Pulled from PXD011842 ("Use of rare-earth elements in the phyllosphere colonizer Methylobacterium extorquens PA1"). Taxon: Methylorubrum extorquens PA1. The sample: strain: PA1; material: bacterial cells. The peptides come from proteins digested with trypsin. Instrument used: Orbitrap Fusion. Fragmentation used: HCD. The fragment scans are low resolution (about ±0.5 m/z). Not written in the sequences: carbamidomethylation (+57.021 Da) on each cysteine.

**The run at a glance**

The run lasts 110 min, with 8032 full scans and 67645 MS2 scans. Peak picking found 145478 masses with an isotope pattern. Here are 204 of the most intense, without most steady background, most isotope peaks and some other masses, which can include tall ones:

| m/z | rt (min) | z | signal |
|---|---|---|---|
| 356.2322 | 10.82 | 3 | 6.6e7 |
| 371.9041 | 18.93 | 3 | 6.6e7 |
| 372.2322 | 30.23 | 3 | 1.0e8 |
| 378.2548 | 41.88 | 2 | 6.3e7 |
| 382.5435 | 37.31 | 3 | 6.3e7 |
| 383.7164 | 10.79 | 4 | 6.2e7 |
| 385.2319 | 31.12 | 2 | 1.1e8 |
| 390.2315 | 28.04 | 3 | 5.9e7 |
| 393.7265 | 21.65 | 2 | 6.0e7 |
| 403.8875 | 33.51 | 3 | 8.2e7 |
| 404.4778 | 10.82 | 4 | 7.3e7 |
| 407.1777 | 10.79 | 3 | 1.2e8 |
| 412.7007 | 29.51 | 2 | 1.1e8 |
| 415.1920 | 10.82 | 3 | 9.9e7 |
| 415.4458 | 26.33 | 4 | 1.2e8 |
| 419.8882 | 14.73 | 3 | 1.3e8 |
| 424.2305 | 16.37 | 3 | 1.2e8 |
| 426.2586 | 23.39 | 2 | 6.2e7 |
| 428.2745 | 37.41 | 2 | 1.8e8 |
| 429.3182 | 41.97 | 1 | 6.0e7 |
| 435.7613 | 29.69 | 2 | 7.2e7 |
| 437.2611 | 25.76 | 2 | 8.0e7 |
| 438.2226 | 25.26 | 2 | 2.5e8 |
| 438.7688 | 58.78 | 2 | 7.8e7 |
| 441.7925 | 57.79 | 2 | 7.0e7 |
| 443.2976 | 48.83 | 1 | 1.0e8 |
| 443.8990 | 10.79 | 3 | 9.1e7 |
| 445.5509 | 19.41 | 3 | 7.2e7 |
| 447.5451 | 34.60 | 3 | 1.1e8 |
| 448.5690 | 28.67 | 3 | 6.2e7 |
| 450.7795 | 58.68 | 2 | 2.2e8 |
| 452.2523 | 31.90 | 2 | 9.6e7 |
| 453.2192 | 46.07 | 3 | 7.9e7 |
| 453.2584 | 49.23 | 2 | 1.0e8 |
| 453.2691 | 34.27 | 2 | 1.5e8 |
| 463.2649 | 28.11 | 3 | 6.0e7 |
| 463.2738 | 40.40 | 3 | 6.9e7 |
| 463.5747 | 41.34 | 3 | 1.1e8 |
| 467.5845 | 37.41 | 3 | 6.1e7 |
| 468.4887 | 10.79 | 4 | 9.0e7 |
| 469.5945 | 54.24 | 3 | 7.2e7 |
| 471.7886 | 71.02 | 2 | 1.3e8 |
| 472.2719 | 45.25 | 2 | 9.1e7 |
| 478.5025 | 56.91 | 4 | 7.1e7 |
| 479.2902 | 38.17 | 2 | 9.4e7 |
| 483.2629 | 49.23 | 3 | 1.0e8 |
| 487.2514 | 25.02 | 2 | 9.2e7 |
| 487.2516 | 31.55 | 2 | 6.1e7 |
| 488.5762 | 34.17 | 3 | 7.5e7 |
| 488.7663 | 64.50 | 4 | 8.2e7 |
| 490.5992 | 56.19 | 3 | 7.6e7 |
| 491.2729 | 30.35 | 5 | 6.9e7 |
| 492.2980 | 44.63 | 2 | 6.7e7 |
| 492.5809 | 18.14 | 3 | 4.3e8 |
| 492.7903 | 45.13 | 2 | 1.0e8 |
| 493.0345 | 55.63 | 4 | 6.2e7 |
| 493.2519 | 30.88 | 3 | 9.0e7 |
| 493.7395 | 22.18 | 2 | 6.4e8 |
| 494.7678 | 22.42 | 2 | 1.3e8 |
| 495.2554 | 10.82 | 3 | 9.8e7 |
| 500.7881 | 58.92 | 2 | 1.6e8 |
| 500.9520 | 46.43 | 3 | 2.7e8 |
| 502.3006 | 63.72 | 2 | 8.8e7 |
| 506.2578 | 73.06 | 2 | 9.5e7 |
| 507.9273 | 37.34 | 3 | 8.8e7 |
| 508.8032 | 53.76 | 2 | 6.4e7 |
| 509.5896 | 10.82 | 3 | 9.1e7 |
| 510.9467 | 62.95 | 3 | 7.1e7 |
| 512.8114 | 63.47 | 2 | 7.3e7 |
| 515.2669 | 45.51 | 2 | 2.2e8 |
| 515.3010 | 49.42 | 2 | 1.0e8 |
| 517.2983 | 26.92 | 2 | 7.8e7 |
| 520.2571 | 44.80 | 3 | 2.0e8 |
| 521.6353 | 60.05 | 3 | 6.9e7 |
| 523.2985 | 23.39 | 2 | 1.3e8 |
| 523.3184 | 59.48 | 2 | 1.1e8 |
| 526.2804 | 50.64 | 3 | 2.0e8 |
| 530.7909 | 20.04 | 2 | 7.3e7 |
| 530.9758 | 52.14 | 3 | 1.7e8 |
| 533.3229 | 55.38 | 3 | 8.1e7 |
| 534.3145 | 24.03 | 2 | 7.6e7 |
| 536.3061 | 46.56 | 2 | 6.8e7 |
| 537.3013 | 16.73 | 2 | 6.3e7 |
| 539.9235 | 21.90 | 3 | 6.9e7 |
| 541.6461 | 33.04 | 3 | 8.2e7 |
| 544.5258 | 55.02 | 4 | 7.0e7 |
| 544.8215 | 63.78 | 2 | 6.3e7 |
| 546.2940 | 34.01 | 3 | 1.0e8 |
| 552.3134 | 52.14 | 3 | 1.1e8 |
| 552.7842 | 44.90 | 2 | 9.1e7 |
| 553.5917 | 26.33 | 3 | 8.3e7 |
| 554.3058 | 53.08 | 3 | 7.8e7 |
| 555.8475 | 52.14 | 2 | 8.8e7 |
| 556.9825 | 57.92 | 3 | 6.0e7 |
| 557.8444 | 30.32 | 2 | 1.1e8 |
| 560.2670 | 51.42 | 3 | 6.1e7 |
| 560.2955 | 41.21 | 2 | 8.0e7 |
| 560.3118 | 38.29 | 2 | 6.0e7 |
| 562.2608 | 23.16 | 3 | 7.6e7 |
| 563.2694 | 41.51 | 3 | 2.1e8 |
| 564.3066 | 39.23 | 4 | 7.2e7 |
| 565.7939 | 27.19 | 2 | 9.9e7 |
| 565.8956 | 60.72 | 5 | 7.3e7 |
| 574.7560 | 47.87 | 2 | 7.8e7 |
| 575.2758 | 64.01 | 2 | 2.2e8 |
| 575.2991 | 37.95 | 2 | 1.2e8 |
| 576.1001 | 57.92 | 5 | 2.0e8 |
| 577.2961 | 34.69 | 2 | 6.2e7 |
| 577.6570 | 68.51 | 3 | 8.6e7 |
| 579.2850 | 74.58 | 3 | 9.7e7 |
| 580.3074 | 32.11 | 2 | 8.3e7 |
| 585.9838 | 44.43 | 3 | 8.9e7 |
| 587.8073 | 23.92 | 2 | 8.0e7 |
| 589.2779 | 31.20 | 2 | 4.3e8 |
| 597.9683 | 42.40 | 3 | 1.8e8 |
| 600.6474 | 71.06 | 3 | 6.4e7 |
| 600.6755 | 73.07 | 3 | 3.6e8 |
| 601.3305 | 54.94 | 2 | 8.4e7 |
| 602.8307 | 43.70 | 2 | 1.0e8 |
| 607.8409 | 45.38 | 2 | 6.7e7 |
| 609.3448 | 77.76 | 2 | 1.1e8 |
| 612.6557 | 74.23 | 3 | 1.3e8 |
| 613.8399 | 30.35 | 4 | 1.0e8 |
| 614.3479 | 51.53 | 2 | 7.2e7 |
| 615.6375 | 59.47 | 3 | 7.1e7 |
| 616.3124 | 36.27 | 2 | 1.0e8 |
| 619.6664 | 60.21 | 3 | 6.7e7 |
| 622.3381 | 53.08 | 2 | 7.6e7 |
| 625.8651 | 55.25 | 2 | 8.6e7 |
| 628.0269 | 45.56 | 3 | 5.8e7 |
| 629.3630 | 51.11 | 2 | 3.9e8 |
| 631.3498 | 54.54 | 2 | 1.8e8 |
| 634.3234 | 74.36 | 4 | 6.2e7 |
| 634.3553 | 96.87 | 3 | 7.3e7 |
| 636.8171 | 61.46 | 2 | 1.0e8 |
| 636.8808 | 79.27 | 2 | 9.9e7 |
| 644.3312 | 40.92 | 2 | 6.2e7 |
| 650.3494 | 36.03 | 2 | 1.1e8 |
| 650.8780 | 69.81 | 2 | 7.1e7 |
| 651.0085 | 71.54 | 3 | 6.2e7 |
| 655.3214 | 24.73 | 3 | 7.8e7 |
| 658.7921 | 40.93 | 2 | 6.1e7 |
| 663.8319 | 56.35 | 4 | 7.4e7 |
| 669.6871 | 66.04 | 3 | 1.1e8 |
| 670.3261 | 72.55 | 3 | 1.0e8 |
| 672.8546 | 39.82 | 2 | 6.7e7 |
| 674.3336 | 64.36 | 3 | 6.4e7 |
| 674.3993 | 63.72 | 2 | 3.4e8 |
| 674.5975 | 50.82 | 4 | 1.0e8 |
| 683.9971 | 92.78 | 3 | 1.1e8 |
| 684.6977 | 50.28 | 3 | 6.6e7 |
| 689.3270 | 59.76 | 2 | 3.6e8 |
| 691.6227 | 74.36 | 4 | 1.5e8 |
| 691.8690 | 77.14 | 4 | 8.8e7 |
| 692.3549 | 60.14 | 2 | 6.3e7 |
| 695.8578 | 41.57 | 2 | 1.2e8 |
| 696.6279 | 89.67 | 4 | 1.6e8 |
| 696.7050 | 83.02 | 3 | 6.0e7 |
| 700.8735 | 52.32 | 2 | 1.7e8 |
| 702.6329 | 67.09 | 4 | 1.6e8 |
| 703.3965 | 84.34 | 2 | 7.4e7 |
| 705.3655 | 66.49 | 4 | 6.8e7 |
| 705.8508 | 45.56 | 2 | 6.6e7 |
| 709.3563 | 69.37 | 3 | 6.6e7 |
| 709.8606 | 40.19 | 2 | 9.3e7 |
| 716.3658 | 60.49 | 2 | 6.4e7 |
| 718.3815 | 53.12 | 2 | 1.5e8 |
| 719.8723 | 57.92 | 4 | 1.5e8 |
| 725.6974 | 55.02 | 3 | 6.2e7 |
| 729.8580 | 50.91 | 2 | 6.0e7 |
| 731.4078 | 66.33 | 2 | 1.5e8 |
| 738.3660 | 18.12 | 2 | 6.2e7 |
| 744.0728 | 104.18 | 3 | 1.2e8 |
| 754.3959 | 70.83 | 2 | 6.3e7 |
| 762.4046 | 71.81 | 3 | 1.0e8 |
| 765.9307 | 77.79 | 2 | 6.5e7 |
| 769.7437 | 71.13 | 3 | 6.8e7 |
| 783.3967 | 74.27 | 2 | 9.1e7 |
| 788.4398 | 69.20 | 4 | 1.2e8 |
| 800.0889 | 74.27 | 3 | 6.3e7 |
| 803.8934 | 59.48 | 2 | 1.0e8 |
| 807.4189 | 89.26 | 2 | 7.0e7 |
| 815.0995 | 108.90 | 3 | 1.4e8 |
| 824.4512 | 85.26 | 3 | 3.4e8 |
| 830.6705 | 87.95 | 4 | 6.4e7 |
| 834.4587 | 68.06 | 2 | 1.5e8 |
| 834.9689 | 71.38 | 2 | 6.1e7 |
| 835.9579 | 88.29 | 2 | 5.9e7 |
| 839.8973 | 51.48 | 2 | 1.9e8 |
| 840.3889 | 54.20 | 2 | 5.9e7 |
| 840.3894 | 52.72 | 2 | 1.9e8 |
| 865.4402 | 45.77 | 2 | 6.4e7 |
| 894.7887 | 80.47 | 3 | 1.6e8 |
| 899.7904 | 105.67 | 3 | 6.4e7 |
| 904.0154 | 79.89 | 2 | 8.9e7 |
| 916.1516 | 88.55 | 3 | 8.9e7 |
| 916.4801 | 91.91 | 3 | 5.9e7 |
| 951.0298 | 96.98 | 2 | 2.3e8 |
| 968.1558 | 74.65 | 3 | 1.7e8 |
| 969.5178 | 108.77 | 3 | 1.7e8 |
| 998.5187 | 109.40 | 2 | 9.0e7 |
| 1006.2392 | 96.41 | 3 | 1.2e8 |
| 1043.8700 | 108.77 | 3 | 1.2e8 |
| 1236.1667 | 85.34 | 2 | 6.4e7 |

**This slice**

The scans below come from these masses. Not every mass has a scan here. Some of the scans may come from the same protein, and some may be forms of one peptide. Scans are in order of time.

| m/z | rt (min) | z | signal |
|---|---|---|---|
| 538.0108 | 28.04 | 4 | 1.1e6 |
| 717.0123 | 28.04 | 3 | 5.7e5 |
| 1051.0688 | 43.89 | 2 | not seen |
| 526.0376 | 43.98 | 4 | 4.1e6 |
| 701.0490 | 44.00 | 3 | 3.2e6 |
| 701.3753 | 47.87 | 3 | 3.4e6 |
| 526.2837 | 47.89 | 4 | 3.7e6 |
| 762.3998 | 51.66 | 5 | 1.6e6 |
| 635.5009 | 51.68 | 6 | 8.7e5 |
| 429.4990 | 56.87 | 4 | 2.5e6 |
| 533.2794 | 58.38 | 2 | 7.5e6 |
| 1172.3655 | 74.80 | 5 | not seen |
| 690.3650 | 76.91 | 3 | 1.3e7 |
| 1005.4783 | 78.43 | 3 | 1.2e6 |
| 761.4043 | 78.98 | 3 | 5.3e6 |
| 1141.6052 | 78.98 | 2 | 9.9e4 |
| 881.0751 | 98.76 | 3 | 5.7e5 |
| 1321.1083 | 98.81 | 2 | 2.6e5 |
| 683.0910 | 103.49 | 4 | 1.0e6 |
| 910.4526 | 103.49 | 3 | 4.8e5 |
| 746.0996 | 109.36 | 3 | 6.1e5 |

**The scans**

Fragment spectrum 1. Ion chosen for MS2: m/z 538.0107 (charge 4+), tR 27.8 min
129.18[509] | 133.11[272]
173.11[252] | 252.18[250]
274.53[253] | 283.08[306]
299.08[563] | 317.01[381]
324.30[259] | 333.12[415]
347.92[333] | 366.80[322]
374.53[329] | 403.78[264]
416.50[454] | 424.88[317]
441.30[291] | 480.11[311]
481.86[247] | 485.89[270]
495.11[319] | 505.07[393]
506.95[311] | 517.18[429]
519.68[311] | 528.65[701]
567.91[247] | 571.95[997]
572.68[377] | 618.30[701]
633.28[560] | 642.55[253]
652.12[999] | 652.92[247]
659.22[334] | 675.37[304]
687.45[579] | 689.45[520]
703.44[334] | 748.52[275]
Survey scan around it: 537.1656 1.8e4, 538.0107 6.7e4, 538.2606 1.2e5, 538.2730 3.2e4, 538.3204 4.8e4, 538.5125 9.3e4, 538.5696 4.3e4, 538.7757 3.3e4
Peak annotations: [(652.12, "y13(2+)"), (571.95, "y12(2+)"), (528.65, "y11(2+)"), (618.30, "y6"), (687.45, "y14(2+)"), (689.45, "y7"), (333.12, "y3"), (505.07, "y5"), (659.22, "b21(3+)"), (675.37, "b7"), (252.18, "b3-17")]
Rank 1: GPNHAVVTACSTGAHAIGDASR
Match probability: 99%
Source protein: 3-oxoacyl-[acyl-carrier-protein] synthase 2 (BK022_15595, A0A1S1P7R7, Methylorubrum extorquens)

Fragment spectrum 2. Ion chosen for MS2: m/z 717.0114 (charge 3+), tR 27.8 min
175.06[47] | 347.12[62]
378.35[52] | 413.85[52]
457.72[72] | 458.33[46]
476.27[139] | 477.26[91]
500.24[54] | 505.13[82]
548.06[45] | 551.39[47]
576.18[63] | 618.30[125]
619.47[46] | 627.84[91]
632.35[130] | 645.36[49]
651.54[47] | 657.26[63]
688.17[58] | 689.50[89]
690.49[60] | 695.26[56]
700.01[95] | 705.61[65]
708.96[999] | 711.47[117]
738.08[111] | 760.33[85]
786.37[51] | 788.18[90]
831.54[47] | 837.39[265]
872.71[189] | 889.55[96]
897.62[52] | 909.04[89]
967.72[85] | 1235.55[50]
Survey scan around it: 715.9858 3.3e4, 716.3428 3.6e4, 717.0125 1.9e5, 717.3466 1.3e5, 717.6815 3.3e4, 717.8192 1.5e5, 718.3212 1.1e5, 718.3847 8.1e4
Same neutral mass as scan 1, at another charge and at about the same time. Recurring here: scan 1's y5, y6 and y7.
Peak annotations: [(837.39, "y17(2+)"), (872.71, "y18(2+)"), (618.30, "y6"), (738.08, "y15(2+)"), (627.84, "y19(3+)"), (909.04, "b19(2+)"), (689.50, "y7"), (505.13, "y5"), (576.18, "b6"), (657.26, "b7-18"), (897.62, "y9"), (413.85, "y8(2+)"), (1235.55, "b13-17"), (175.06, "y1"), (619.47, "y6 isotope"), (548.06, "b11(2+)")]
Rank 1: GPNHAVVTACSTGAHAIGDASR
Match probability: 99%
Source protein: 3-oxoacyl-[acyl-carrier-protein] synthase 2 (BK022_15595, A0A1S1P7R7, Methylorubrum extorquens)

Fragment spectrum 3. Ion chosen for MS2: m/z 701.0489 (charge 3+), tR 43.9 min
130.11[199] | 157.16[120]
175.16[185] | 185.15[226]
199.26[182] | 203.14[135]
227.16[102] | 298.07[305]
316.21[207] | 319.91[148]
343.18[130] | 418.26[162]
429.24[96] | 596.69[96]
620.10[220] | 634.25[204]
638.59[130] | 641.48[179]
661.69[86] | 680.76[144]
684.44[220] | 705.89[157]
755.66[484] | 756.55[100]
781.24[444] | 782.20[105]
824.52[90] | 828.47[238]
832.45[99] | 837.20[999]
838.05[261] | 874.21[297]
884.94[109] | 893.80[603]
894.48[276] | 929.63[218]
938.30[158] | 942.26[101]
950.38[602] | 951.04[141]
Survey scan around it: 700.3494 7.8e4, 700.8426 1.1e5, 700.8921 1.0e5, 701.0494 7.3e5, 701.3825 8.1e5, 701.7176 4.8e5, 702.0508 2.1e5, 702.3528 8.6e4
Peak annotations: [(837.20, "y15(2+)"), (893.80, "y16(2+)"), (950.38, "y17(2+)"), (755.66, "y14(2+)"), (298.07, "b3-18"), (185.15, "b2-18"), (316.21, "b3"), (130.11, "y1-17"), (175.16, "a2"), (641.48, "y12(2+)"), (418.26, "y4"), (705.89, "y13(2+)"), (203.14, "b2"), (343.18, "y3-18"), (429.24, "b4")]
Rank 1: TTLLYVEHANGQIKDGTLK
Match probability: 99%
Source protein: Electron transfer flavoprotein subunit alpha (Mchl_1823, B7KV15, Methylorubrum extorquens)

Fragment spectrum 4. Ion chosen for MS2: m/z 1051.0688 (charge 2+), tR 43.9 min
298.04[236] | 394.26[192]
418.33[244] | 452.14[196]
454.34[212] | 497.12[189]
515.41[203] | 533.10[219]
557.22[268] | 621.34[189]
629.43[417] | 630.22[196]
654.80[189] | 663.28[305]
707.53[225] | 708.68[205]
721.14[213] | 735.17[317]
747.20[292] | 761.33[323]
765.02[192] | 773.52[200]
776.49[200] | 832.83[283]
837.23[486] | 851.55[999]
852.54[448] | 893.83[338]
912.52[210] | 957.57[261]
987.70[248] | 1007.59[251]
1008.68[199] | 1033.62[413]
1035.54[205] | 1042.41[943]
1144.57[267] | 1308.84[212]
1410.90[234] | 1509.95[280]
The same neutral mass as scan 3, at another charge and at about the same time. Recurring here: that scan's y4, y15(2+) and y16(2+).
Peak annotations: [(1042.41, "prec-18(2+)"), (837.23, "y15(2+)"), (893.83, "y16(2+)"), (1509.95, "y14"), (1144.57, "y11"), (957.57, "b8"), (418.33, "y4"), (298.04, "b3-18"), (1410.90, "y13"), (533.10, "y5"), (721.14, "b13(2+)")]
Rank 1: TTLLYVEHANGQIKDGTLK
Match probability: 90%
Source protein: Electron transfer flavoprotein subunit alpha (Mchl_1823, B7KV15, Methylorubrum extorquens)

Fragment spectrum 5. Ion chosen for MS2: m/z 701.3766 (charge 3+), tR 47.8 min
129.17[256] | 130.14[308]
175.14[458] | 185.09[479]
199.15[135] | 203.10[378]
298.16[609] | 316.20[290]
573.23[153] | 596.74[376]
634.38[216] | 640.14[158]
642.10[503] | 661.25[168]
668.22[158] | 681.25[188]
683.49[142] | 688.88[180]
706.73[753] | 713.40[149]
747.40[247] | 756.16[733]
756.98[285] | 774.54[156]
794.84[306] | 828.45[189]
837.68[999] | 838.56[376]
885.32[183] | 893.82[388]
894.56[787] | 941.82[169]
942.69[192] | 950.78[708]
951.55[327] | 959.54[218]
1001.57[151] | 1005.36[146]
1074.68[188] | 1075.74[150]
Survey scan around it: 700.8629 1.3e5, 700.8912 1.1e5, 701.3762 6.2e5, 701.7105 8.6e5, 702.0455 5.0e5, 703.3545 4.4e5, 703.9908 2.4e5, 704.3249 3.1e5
Against scan 3, the neutral mass is about 0.98 Da heavier. The peaks in common include scan 3's b2, b3, y14(2+), y15(2+), y16(2+) and y17(2+).
Peak annotations: [(837.68, "y15(2+)"), (706.73, "y13(2+)"), (756.16, "y14(2+)"), (950.78, "y17(2+)"), (298.16, "b3-18"), (642.10, "y12(2+)"), (185.09, "b2-18"), (175.14, "a2"), (893.82, "y16(2+)"), (203.10, "b2"), (596.74, "y16(3+)"), (316.20, "b3"), (129.17, "y1-18"), (959.54, "y9"), (634.38, "y17(3+)"), (828.45, "y15-18(2+)"), (1074.68, "y10"), (661.25, "y6"), (774.54, "y7"), (573.23, "y11(2+)"), (1075.74, "y10 isotope")]
Rank 1: TTLLYVEHAN[Deamidated]GQIKDGTLK
Match probability: 98%
Source protein: Electron transfer flavoprotein subunit alpha (Mchl_1823, B7KV15, Methylorubrum extorquens)

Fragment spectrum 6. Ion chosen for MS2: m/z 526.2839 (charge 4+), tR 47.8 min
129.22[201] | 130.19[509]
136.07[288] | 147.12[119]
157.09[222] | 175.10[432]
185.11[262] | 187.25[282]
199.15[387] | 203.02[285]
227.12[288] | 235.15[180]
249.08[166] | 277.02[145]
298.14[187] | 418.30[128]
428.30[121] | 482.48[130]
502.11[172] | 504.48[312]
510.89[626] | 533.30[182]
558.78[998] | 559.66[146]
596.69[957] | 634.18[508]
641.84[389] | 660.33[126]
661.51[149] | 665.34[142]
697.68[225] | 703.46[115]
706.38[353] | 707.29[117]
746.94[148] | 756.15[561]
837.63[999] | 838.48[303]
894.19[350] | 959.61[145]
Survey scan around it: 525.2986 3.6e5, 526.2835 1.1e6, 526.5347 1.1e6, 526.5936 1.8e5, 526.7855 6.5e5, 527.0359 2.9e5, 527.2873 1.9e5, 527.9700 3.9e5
Same neutral mass as scan 5, in a different charge state and at about the same time. Recurring here: scan 5's y9, y12(2+), y13(2+), y14(2+), y15(2+), y16(2+), y16(3+) and y17(3+).
Peak annotations: [(837.63, "y15(2+)"), (558.78, "y15(3+)"), (596.69, "y16(3+)"), (756.15, "y14(2+)"), (634.18, "y17(3+)"), (175.10, "a2"), (641.84, "y12(2+)"), (706.38, "y13(2+)"), (894.19, "y16(2+)"), (504.48, "y14(3+)"), (136.07, "imm. Y"), (203.02, "b2"), (185.11, "b2-18"), (129.22, "y1-18"), (298.14, "b3-18"), (533.30, "y5"), (661.51, "y6"), (746.94, "y14-18(2+)"), (959.61, "y9"), (418.30, "y4"), (428.30, "y12(3+)"), (147.12, "y1")]
Rank 1: TTLLYVEHAN[Deamidated]GQIKDGTLK
Match probability: 95%
Source protein: Electron transfer flavoprotein subunit alpha (Mchl_1823, B7KV15, Methylorubrum extorquens)

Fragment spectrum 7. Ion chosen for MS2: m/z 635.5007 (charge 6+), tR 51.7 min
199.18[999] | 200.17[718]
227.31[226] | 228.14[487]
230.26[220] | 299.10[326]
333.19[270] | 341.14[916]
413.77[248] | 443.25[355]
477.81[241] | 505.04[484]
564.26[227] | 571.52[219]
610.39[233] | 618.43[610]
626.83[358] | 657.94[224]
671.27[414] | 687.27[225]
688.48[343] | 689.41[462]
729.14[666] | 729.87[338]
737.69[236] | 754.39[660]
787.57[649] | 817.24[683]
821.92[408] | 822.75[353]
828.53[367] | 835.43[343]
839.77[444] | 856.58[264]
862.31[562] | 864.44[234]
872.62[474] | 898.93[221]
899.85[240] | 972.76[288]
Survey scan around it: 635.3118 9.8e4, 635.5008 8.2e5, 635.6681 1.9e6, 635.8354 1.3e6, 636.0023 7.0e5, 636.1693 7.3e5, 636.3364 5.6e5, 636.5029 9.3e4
Relative to scan 1, the neutral mass is about 1658.95 Da heavier. Shared peaks include that scan's y3, y5, y6, y7 and y14(2+).
Peak annotations: [(199.18, "a2"), (341.14, "b3"), (787.57, "y16(2+)"), (618.43, "y6"), (862.31, "y26(3+)"), (505.04, "y5"), (872.62, "y18(2+)"), (689.41, "y7"), (333.19, "y3"), (413.77, "y8(2+)"), (477.81, "y10(2+)"), (737.69, "y15(2+)"), (227.31, "b2"), (687.27, "y14(2+)")]
Rank 1: IINLASGQVSIQHGLKGPNHAVVTACSTGAHAIGDASR
Match probability: 90%
Source protein: 3-oxoacyl-[acyl-carrier-protein] synthase 2 (BK022_15595, A0A1S1P7R7, Methylorubrum extorquens)

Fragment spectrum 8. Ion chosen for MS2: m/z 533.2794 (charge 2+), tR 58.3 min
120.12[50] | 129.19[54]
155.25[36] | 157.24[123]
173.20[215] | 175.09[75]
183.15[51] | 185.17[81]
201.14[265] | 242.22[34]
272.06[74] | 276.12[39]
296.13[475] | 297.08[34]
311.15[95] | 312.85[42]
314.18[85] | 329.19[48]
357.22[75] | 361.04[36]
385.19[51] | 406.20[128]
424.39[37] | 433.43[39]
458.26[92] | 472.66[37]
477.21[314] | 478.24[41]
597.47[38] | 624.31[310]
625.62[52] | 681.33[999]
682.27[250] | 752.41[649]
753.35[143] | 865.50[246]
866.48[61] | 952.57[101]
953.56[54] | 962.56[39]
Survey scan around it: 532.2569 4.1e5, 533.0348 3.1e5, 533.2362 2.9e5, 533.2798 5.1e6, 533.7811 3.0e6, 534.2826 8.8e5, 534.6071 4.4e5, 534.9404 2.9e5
Peak annotations: [(681.33, "y6"), (752.41, "y7"), (296.13, "b3-18"), (477.21, "y4"), (624.31, "y5"), (201.14, "b2"), (682.27, "y6 isotope"), (865.50, "y8"), (173.20, "a2"), (753.35, "y7 isotope"), (406.20, "y3"), (157.24, "y1-18"), (952.57, "y9"), (314.18, "b3"), (357.22, "a4"), (175.09, "y1"), (866.48, "y8 isotope"), (953.56, "y9 isotope"), (183.15, "b2-18"), (385.19, "b4"), (120.12, "imm. F"), (312.85, "y5(2+)"), (478.24, "y4 isotope"), (433.43, "y8(2+)")]
Rank 1: LSLAGFAACR
Match probability: 99%
Source protein: 3-oxoacyl-[acyl-carrier-protein] synthase 2 (BK022_15595, A0A1S1P7R7, Methylorubrum extorquens)

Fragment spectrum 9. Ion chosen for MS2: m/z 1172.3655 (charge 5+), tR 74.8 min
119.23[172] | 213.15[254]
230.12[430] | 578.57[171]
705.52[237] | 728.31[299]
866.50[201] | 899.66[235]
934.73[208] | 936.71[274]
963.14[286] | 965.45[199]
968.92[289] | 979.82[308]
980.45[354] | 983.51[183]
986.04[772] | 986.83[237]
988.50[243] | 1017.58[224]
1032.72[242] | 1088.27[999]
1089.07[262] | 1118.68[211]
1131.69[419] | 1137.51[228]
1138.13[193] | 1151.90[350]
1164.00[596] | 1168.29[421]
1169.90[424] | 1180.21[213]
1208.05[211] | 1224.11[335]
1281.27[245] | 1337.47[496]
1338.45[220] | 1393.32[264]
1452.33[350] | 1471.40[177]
Peak annotations: nothing assigned
Rank 1: no reliable match

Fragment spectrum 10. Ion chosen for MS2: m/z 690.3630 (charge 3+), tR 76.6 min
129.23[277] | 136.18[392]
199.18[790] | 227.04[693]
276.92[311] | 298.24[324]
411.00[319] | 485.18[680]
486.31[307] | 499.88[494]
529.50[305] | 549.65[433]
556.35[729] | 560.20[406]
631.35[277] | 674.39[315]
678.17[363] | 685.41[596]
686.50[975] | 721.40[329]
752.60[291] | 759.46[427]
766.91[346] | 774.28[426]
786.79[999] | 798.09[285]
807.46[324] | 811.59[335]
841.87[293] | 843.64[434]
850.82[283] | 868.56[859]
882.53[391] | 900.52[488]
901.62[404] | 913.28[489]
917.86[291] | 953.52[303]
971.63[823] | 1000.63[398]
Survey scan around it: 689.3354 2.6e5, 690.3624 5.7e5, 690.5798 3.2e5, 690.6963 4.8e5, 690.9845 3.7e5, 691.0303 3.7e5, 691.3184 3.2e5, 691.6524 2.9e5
Peak annotations: [(868.56, "b9"), (971.63, "y10"), (199.18, "a2"), (556.35, "y5"), (227.04, "b2"), (485.18, "y4"), (685.41, "y6"), (900.52, "y9"), (843.64, "y8"), (298.24, "b3"), (841.87, "b18(2+)")]
Rank 1: LIALGDADVMVAGGTEAPVNR
Match probability: 99%
Source protein: 3-oxoacyl-[acyl-carrier-protein] synthase 2 (BK022_15595, A0A1S1P7R7, Methylorubrum extorquens)

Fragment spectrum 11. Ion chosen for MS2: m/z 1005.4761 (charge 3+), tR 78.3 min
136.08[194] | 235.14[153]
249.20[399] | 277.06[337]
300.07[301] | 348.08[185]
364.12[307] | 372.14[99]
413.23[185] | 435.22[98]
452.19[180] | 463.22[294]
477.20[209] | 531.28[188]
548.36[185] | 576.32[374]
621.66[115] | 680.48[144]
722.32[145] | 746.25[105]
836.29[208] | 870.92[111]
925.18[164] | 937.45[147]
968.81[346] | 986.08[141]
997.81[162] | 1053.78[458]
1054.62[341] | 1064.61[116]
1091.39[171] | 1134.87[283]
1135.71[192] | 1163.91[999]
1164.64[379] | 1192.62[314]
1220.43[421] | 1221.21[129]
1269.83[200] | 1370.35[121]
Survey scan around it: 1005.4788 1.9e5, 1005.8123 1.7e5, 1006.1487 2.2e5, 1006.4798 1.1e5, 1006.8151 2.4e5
Peak annotations: [(1163.91, "y23(2+)"), (1053.78, "y21(2+)"), (1220.43, "y24(2+)"), (249.20, "a2"), (576.32, "b5"), (968.81, "y19(2+)"), (277.06, "b2"), (1192.62, "y12"), (1134.87, "y22(2+)"), (477.20, "b4"), (836.29, "y8"), (1269.83, "y25(2+)"), (136.08, "imm. Y"), (548.36, "a5"), (348.08, "b3"), (452.19, "y4"), (1091.39, "y11"), (925.18, "y18(2+)"), (722.32, "y14(2+) or y7-17"), (746.25, "b7"), (435.22, "y4-17")]
Rank 1: IYAEVIGYGLSGDAYHITSPAPDGDGGYR
Match probability: 99%
Source protein: 3-oxoacyl-[acyl-carrier-protein] synthase 2 (BK022_15595, A0A1S1P7R7, Methylorubrum extorquens)

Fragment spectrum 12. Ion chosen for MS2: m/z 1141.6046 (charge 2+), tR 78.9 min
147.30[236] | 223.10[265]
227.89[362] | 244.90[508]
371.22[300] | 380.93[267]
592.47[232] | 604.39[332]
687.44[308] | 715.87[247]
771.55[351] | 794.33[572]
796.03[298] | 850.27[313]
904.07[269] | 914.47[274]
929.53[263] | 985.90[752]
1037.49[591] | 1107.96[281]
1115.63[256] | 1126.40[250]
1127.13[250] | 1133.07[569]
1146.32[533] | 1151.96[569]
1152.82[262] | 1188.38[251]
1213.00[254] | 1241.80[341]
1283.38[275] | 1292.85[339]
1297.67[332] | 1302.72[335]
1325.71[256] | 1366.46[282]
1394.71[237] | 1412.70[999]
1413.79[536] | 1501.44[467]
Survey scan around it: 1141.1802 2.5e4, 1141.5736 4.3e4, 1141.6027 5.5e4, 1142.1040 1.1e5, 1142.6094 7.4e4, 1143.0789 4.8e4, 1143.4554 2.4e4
Peak annotations: [(1412.70, "y13"), (985.90, "y19(2+)"), (1133.07, "prec-18(2+)"), (1413.79, "y13 isotope"), (771.55, "b8"), (850.27, "y16(2+)"), (914.47, "y7"), (929.53, "a10"), (1115.63, "y10"), (1325.71, "y12"), (1394.71, "y13-18")]
Rank 1: VVITGLGMVSPLGGSVEHTWSR
Match probability: 90%
Source protein: 3-oxoacyl-[acyl-carrier-protein] synthase 2 (BK022_15595, A0A1S1P7R7, Methylorubrum extorquens)

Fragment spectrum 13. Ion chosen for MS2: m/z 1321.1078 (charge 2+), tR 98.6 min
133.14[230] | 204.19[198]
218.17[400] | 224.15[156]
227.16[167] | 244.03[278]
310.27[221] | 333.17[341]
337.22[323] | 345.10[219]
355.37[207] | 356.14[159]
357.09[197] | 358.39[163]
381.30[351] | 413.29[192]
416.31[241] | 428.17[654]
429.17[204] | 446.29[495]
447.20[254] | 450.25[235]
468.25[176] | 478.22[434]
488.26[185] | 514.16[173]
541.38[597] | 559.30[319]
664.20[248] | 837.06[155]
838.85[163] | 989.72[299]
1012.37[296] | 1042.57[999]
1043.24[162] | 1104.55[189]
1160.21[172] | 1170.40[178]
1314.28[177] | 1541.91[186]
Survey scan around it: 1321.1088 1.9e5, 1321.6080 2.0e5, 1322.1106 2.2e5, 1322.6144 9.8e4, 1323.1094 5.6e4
Peak annotations: [(428.17, "b4-18"), (541.38, "b5-18"), (446.29, "b4"), (478.22, "y4"), (218.17, "y2"), (559.30, "b5"), (989.72, "y8"), (664.20, "y5"), (345.10, "b3"), (429.17, "b4-18 isotope")]
Rank 1: IACTLPFGDGSNGTFNPDLWMEAK
Match probability: 90%
Source protein: 3-oxoacyl-[acyl-carrier-protein] synthase 2 (BK022_15595, A0A1S1P7R7, Methylorubrum extorquens)

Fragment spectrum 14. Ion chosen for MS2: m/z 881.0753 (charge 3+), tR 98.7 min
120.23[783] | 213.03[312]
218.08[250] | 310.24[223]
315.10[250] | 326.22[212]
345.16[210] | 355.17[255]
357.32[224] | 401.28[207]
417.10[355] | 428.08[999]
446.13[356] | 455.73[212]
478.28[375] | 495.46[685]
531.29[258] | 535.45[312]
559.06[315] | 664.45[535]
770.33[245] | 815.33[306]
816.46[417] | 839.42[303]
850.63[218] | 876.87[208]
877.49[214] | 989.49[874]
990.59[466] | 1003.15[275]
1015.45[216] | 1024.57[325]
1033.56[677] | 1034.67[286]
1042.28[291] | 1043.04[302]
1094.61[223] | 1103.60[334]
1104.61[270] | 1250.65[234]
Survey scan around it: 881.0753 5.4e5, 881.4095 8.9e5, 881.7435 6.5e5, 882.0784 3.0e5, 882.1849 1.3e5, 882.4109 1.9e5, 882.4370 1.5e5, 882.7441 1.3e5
The same neutral mass as scan 13, in a different charge state and at about the same time. Recurring here: that scan's b3, b4, y2, y4, y5 and y8.
Peak annotations: [(989.49, "y8"), (120.23, "imm. F"), (495.46, "y8(2+)"), (664.45, "y5"), (990.59, "y8 isotope"), (478.28, "y4"), (446.13, "b4"), (1103.60, "y9"), (1042.28, "y19(2+)"), (1104.61, "y9 isotope"), (531.29, "a5"), (218.08, "y2"), (770.33, "b15(2+)"), (1250.65, "y10"), (345.16, "b3")]
Rank 1: IACTLPFGDGSNGTFNPDLWMEAK
Match probability: 90%
Source protein: 3-oxoacyl-[acyl-carrier-protein] synthase 2 (BK022_15595, A0A1S1P7R7, Methylorubrum extorquens)

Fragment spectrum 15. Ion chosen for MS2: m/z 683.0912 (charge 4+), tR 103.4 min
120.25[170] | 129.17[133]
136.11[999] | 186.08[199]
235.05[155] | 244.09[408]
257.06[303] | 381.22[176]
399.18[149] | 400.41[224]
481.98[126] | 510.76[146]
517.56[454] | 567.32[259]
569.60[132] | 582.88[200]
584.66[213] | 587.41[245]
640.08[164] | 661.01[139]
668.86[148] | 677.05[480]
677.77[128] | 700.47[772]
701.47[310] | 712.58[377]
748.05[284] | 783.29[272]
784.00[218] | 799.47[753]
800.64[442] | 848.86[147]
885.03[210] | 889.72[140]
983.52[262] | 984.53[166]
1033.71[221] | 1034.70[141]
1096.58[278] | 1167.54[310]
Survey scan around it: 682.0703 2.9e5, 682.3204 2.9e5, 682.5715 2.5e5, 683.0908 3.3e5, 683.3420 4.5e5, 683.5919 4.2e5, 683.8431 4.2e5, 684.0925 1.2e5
Peak annotations: [(136.11, "imm. Y"), (700.47, "b6"), (799.47, "b7"), (677.05, "y12(2+)"), (517.56, "b9(2+)"), (800.64, "b7 isotope"), (244.09, "y2"), (712.58, "y13(2+)"), (701.47, "b6 isotope"), (1167.54, "y10"), (748.05, "y14(2+)"), (1096.58, "y9"), (783.29, "y15(2+)"), (983.52, "y8"), (567.32, "y4"), (587.41, "b5"), (400.41, "b7(2+)"), (1033.71, "b9"), (582.88, "b10(2+)"), (381.22, "y3"), (120.25, "imm. F"), (984.53, "y8 isotope"), (848.86, "y16(2+)"), (1034.70, "b9 isotope"), (129.17, "y1-18"), (481.98, "b8(2+)")]
Rank 1: KVDPFIVYAMAAAGQALDDADWHPK
Match probability: 99%
Source protein: 3-oxoacyl-[acyl-carrier-protein] synthase 2 (BK022_15595, A0A1S1P7R7, Methylorubrum extorquens)

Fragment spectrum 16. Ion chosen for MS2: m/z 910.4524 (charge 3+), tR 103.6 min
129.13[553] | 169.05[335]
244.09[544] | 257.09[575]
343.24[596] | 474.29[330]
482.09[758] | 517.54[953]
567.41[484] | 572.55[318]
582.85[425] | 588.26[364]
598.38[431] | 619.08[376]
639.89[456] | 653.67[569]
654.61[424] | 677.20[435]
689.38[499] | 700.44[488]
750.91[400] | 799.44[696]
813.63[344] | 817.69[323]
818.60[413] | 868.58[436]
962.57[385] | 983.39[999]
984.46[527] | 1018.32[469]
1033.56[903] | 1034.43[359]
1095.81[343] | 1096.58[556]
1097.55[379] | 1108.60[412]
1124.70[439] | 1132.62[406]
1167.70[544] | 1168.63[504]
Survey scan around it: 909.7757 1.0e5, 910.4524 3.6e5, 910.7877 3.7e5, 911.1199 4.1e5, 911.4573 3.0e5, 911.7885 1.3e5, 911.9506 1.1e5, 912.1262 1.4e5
Same neutral mass as scan 15, at another charge and at about the same time. Recurring here: scan 15's b9(2+), b10(2+), y2, y4, y8, y9, y10 and y12(2+).
Peak annotations: [(983.39, "y8"), (517.54, "b9(2+)"), (1033.56, "b9"), (482.09, "b8(2+)"), (799.44, "b7"), (343.24, "b3"), (1096.58, "y9"), (129.13, "y1-18"), (244.09, "y2"), (1167.70, "y10"), (984.46, "y8 isotope"), (1168.63, "y10 isotope"), (689.38, "b13(2+)"), (700.44, "b6"), (567.41, "y4"), (868.58, "y7"), (677.20, "y12(2+)"), (582.85, "b10(2+)"), (962.57, "b8"), (1097.55, "y9 isotope"), (1034.43, "b9 isotope"), (817.69, "b16(2+)")]
Rank 1: KVDPFIVYAMAAAGQALDDADWHPK
Match probability: 99%
Source protein: 3-oxoacyl-[acyl-carrier-protein] synthase 2 (BK022_15595, A0A1S1P7R7, Methylorubrum extorquens)

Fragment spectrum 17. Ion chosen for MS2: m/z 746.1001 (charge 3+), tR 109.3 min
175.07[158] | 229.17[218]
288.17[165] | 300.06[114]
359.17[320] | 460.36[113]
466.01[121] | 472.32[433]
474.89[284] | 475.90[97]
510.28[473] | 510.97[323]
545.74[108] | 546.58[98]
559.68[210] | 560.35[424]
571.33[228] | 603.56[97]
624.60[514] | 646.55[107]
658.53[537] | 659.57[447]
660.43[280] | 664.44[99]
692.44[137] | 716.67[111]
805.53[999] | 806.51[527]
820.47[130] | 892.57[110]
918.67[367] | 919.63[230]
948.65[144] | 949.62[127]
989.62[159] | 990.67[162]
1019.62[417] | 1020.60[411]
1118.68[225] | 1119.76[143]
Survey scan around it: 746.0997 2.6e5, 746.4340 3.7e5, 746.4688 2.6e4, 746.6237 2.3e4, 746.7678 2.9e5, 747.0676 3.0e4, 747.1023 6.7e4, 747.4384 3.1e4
Peak annotations: [(805.53, "y7"), (658.53, "y6"), (806.51, "y7 isotope"), (624.60, "b14(2+)"), (510.28, "b12(2+)"), (472.32, "y4"), (1019.62, "b12"), (918.67, "y8"), (359.17, "y3"), (474.89, "b11(2+)"), (919.63, "y8 isotope"), (571.33, "y5"), (1118.68, "y10 or b13"), (559.68, "b13(2+) or y10(2+)"), (288.17, "y2"), (989.62, "y9"), (175.07, "y1"), (948.65, "b11"), (692.44, "b7"), (820.47, "b9"), (466.01, "b11-18(2+) or b5"), (716.67, "b16(2+)"), (664.44, "a7 or y13-18(2+)")]
Rank 1: SAIGHLLGAAGAVEAIFSVLAIR
Match probability: 99%
Source protein: 3-oxoacyl-[acyl-carrier-protein] synthase 2 (BK022_15595, A0A1S1P7R7, Methylorubrum extorquens)

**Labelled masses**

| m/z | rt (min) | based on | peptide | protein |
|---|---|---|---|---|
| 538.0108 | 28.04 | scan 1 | GPNHAVVTACSTGAHAIGDASR | 3-oxoacyl-[acyl-carrier-protein] synthase 2 (A0A1S1P7R7) |
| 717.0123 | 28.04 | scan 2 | GPNHAVVTACSTGAHAIGDASR | 3-oxoacyl-[acyl-carrier-protein] synthase 2 (A0A1S1P7R7) |
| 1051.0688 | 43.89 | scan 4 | TTLLYVEHANGQIKDGTLK | Electron transfer flavoprotein subunit alpha (B7KV15) |
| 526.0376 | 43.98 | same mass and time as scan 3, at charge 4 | TTLLYVEHANGQIKDGTLK | Electron transfer flavoprotein subunit alpha (B7KV15) |
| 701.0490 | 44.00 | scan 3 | TTLLYVEHANGQIKDGTLK | Electron transfer flavoprotein subunit alpha (B7KV15) |
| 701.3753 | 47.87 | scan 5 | TTLLYVEHAN[Deamidated]GQIKDGTLK | Electron transfer flavoprotein subunit alpha (B7KV15) |
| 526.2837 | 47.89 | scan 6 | TTLLYVEHAN[Deamidated]GQIKDGTLK | Electron transfer flavoprotein subunit alpha (B7KV15) |
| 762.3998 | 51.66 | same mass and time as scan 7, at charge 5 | IINLASGQVSIQHGLKGPNHAVVTACSTGAHAIGDASR | 3-oxoacyl-[acyl-carrier-protein] synthase 2 (A0A1S1P7R7) |
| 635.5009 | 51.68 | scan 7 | IINLASGQVSIQHGLKGPNHAVVTACSTGAHAIGDASR | 3-oxoacyl-[acyl-carrier-protein] synthase 2 (A0A1S1P7R7) |
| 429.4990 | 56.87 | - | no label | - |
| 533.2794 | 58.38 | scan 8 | LSLAGFAACR | 3-oxoacyl-[acyl-carrier-protein] synthase 2 (A0A1S1P7R7) |
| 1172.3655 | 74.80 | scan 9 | no label | - |
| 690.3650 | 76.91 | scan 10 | LIALGDADVMVAGGTEAPVNR | 3-oxoacyl-[acyl-carrier-protein] synthase 2 (A0A1S1P7R7) |
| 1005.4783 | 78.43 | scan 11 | IYAEVIGYGLSGDAYHITSPAPDGDGGYR | 3-oxoacyl-[acyl-carrier-protein] synthase 2 (A0A1S1P7R7) |
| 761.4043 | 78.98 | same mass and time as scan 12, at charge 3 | VVITGLGMVSPLGGSVEHTWSR | 3-oxoacyl-[acyl-carrier-protein] synthase 2 (A0A1S1P7R7) |
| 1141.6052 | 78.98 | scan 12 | VVITGLGMVSPLGGSVEHTWSR | 3-oxoacyl-[acyl-carrier-protein] synthase 2 (A0A1S1P7R7) |
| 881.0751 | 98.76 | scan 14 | IACTLPFGDGSNGTFNPDLWMEAK | 3-oxoacyl-[acyl-carrier-protein] synthase 2 (A0A1S1P7R7) |
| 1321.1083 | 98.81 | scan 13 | IACTLPFGDGSNGTFNPDLWMEAK | 3-oxoacyl-[acyl-carrier-protein] synthase 2 (A0A1S1P7R7) |
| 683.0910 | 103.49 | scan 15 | KVDPFIVYAMAAAGQALDDADWHPK | 3-oxoacyl-[acyl-carrier-protein] synthase 2 (A0A1S1P7R7) |
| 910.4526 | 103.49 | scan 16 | KVDPFIVYAMAAAGQALDDADWHPK | 3-oxoacyl-[acyl-carrier-protein] synthase 2 (A0A1S1P7R7) |
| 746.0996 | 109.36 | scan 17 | SAIGHLLGAAGAVEAIFSVLAIR | 3-oxoacyl-[acyl-carrier-protein] synthase 2 (A0A1S1P7R7) |

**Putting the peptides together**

- Scans 1, 2, 7, 8, 10, 11, 12, 13, 14, 15, 16 and 17: 9 peptides of 3-oxoacyl-[acyl-carrier-protein] synthase 2 (BK022_15595, A0A1S1P7R7, Methylorubrum extorquens). These scans cover residues 4-25, 48-71, 75-99, 145-213, 261-289 and 344-366 of its 420 residues.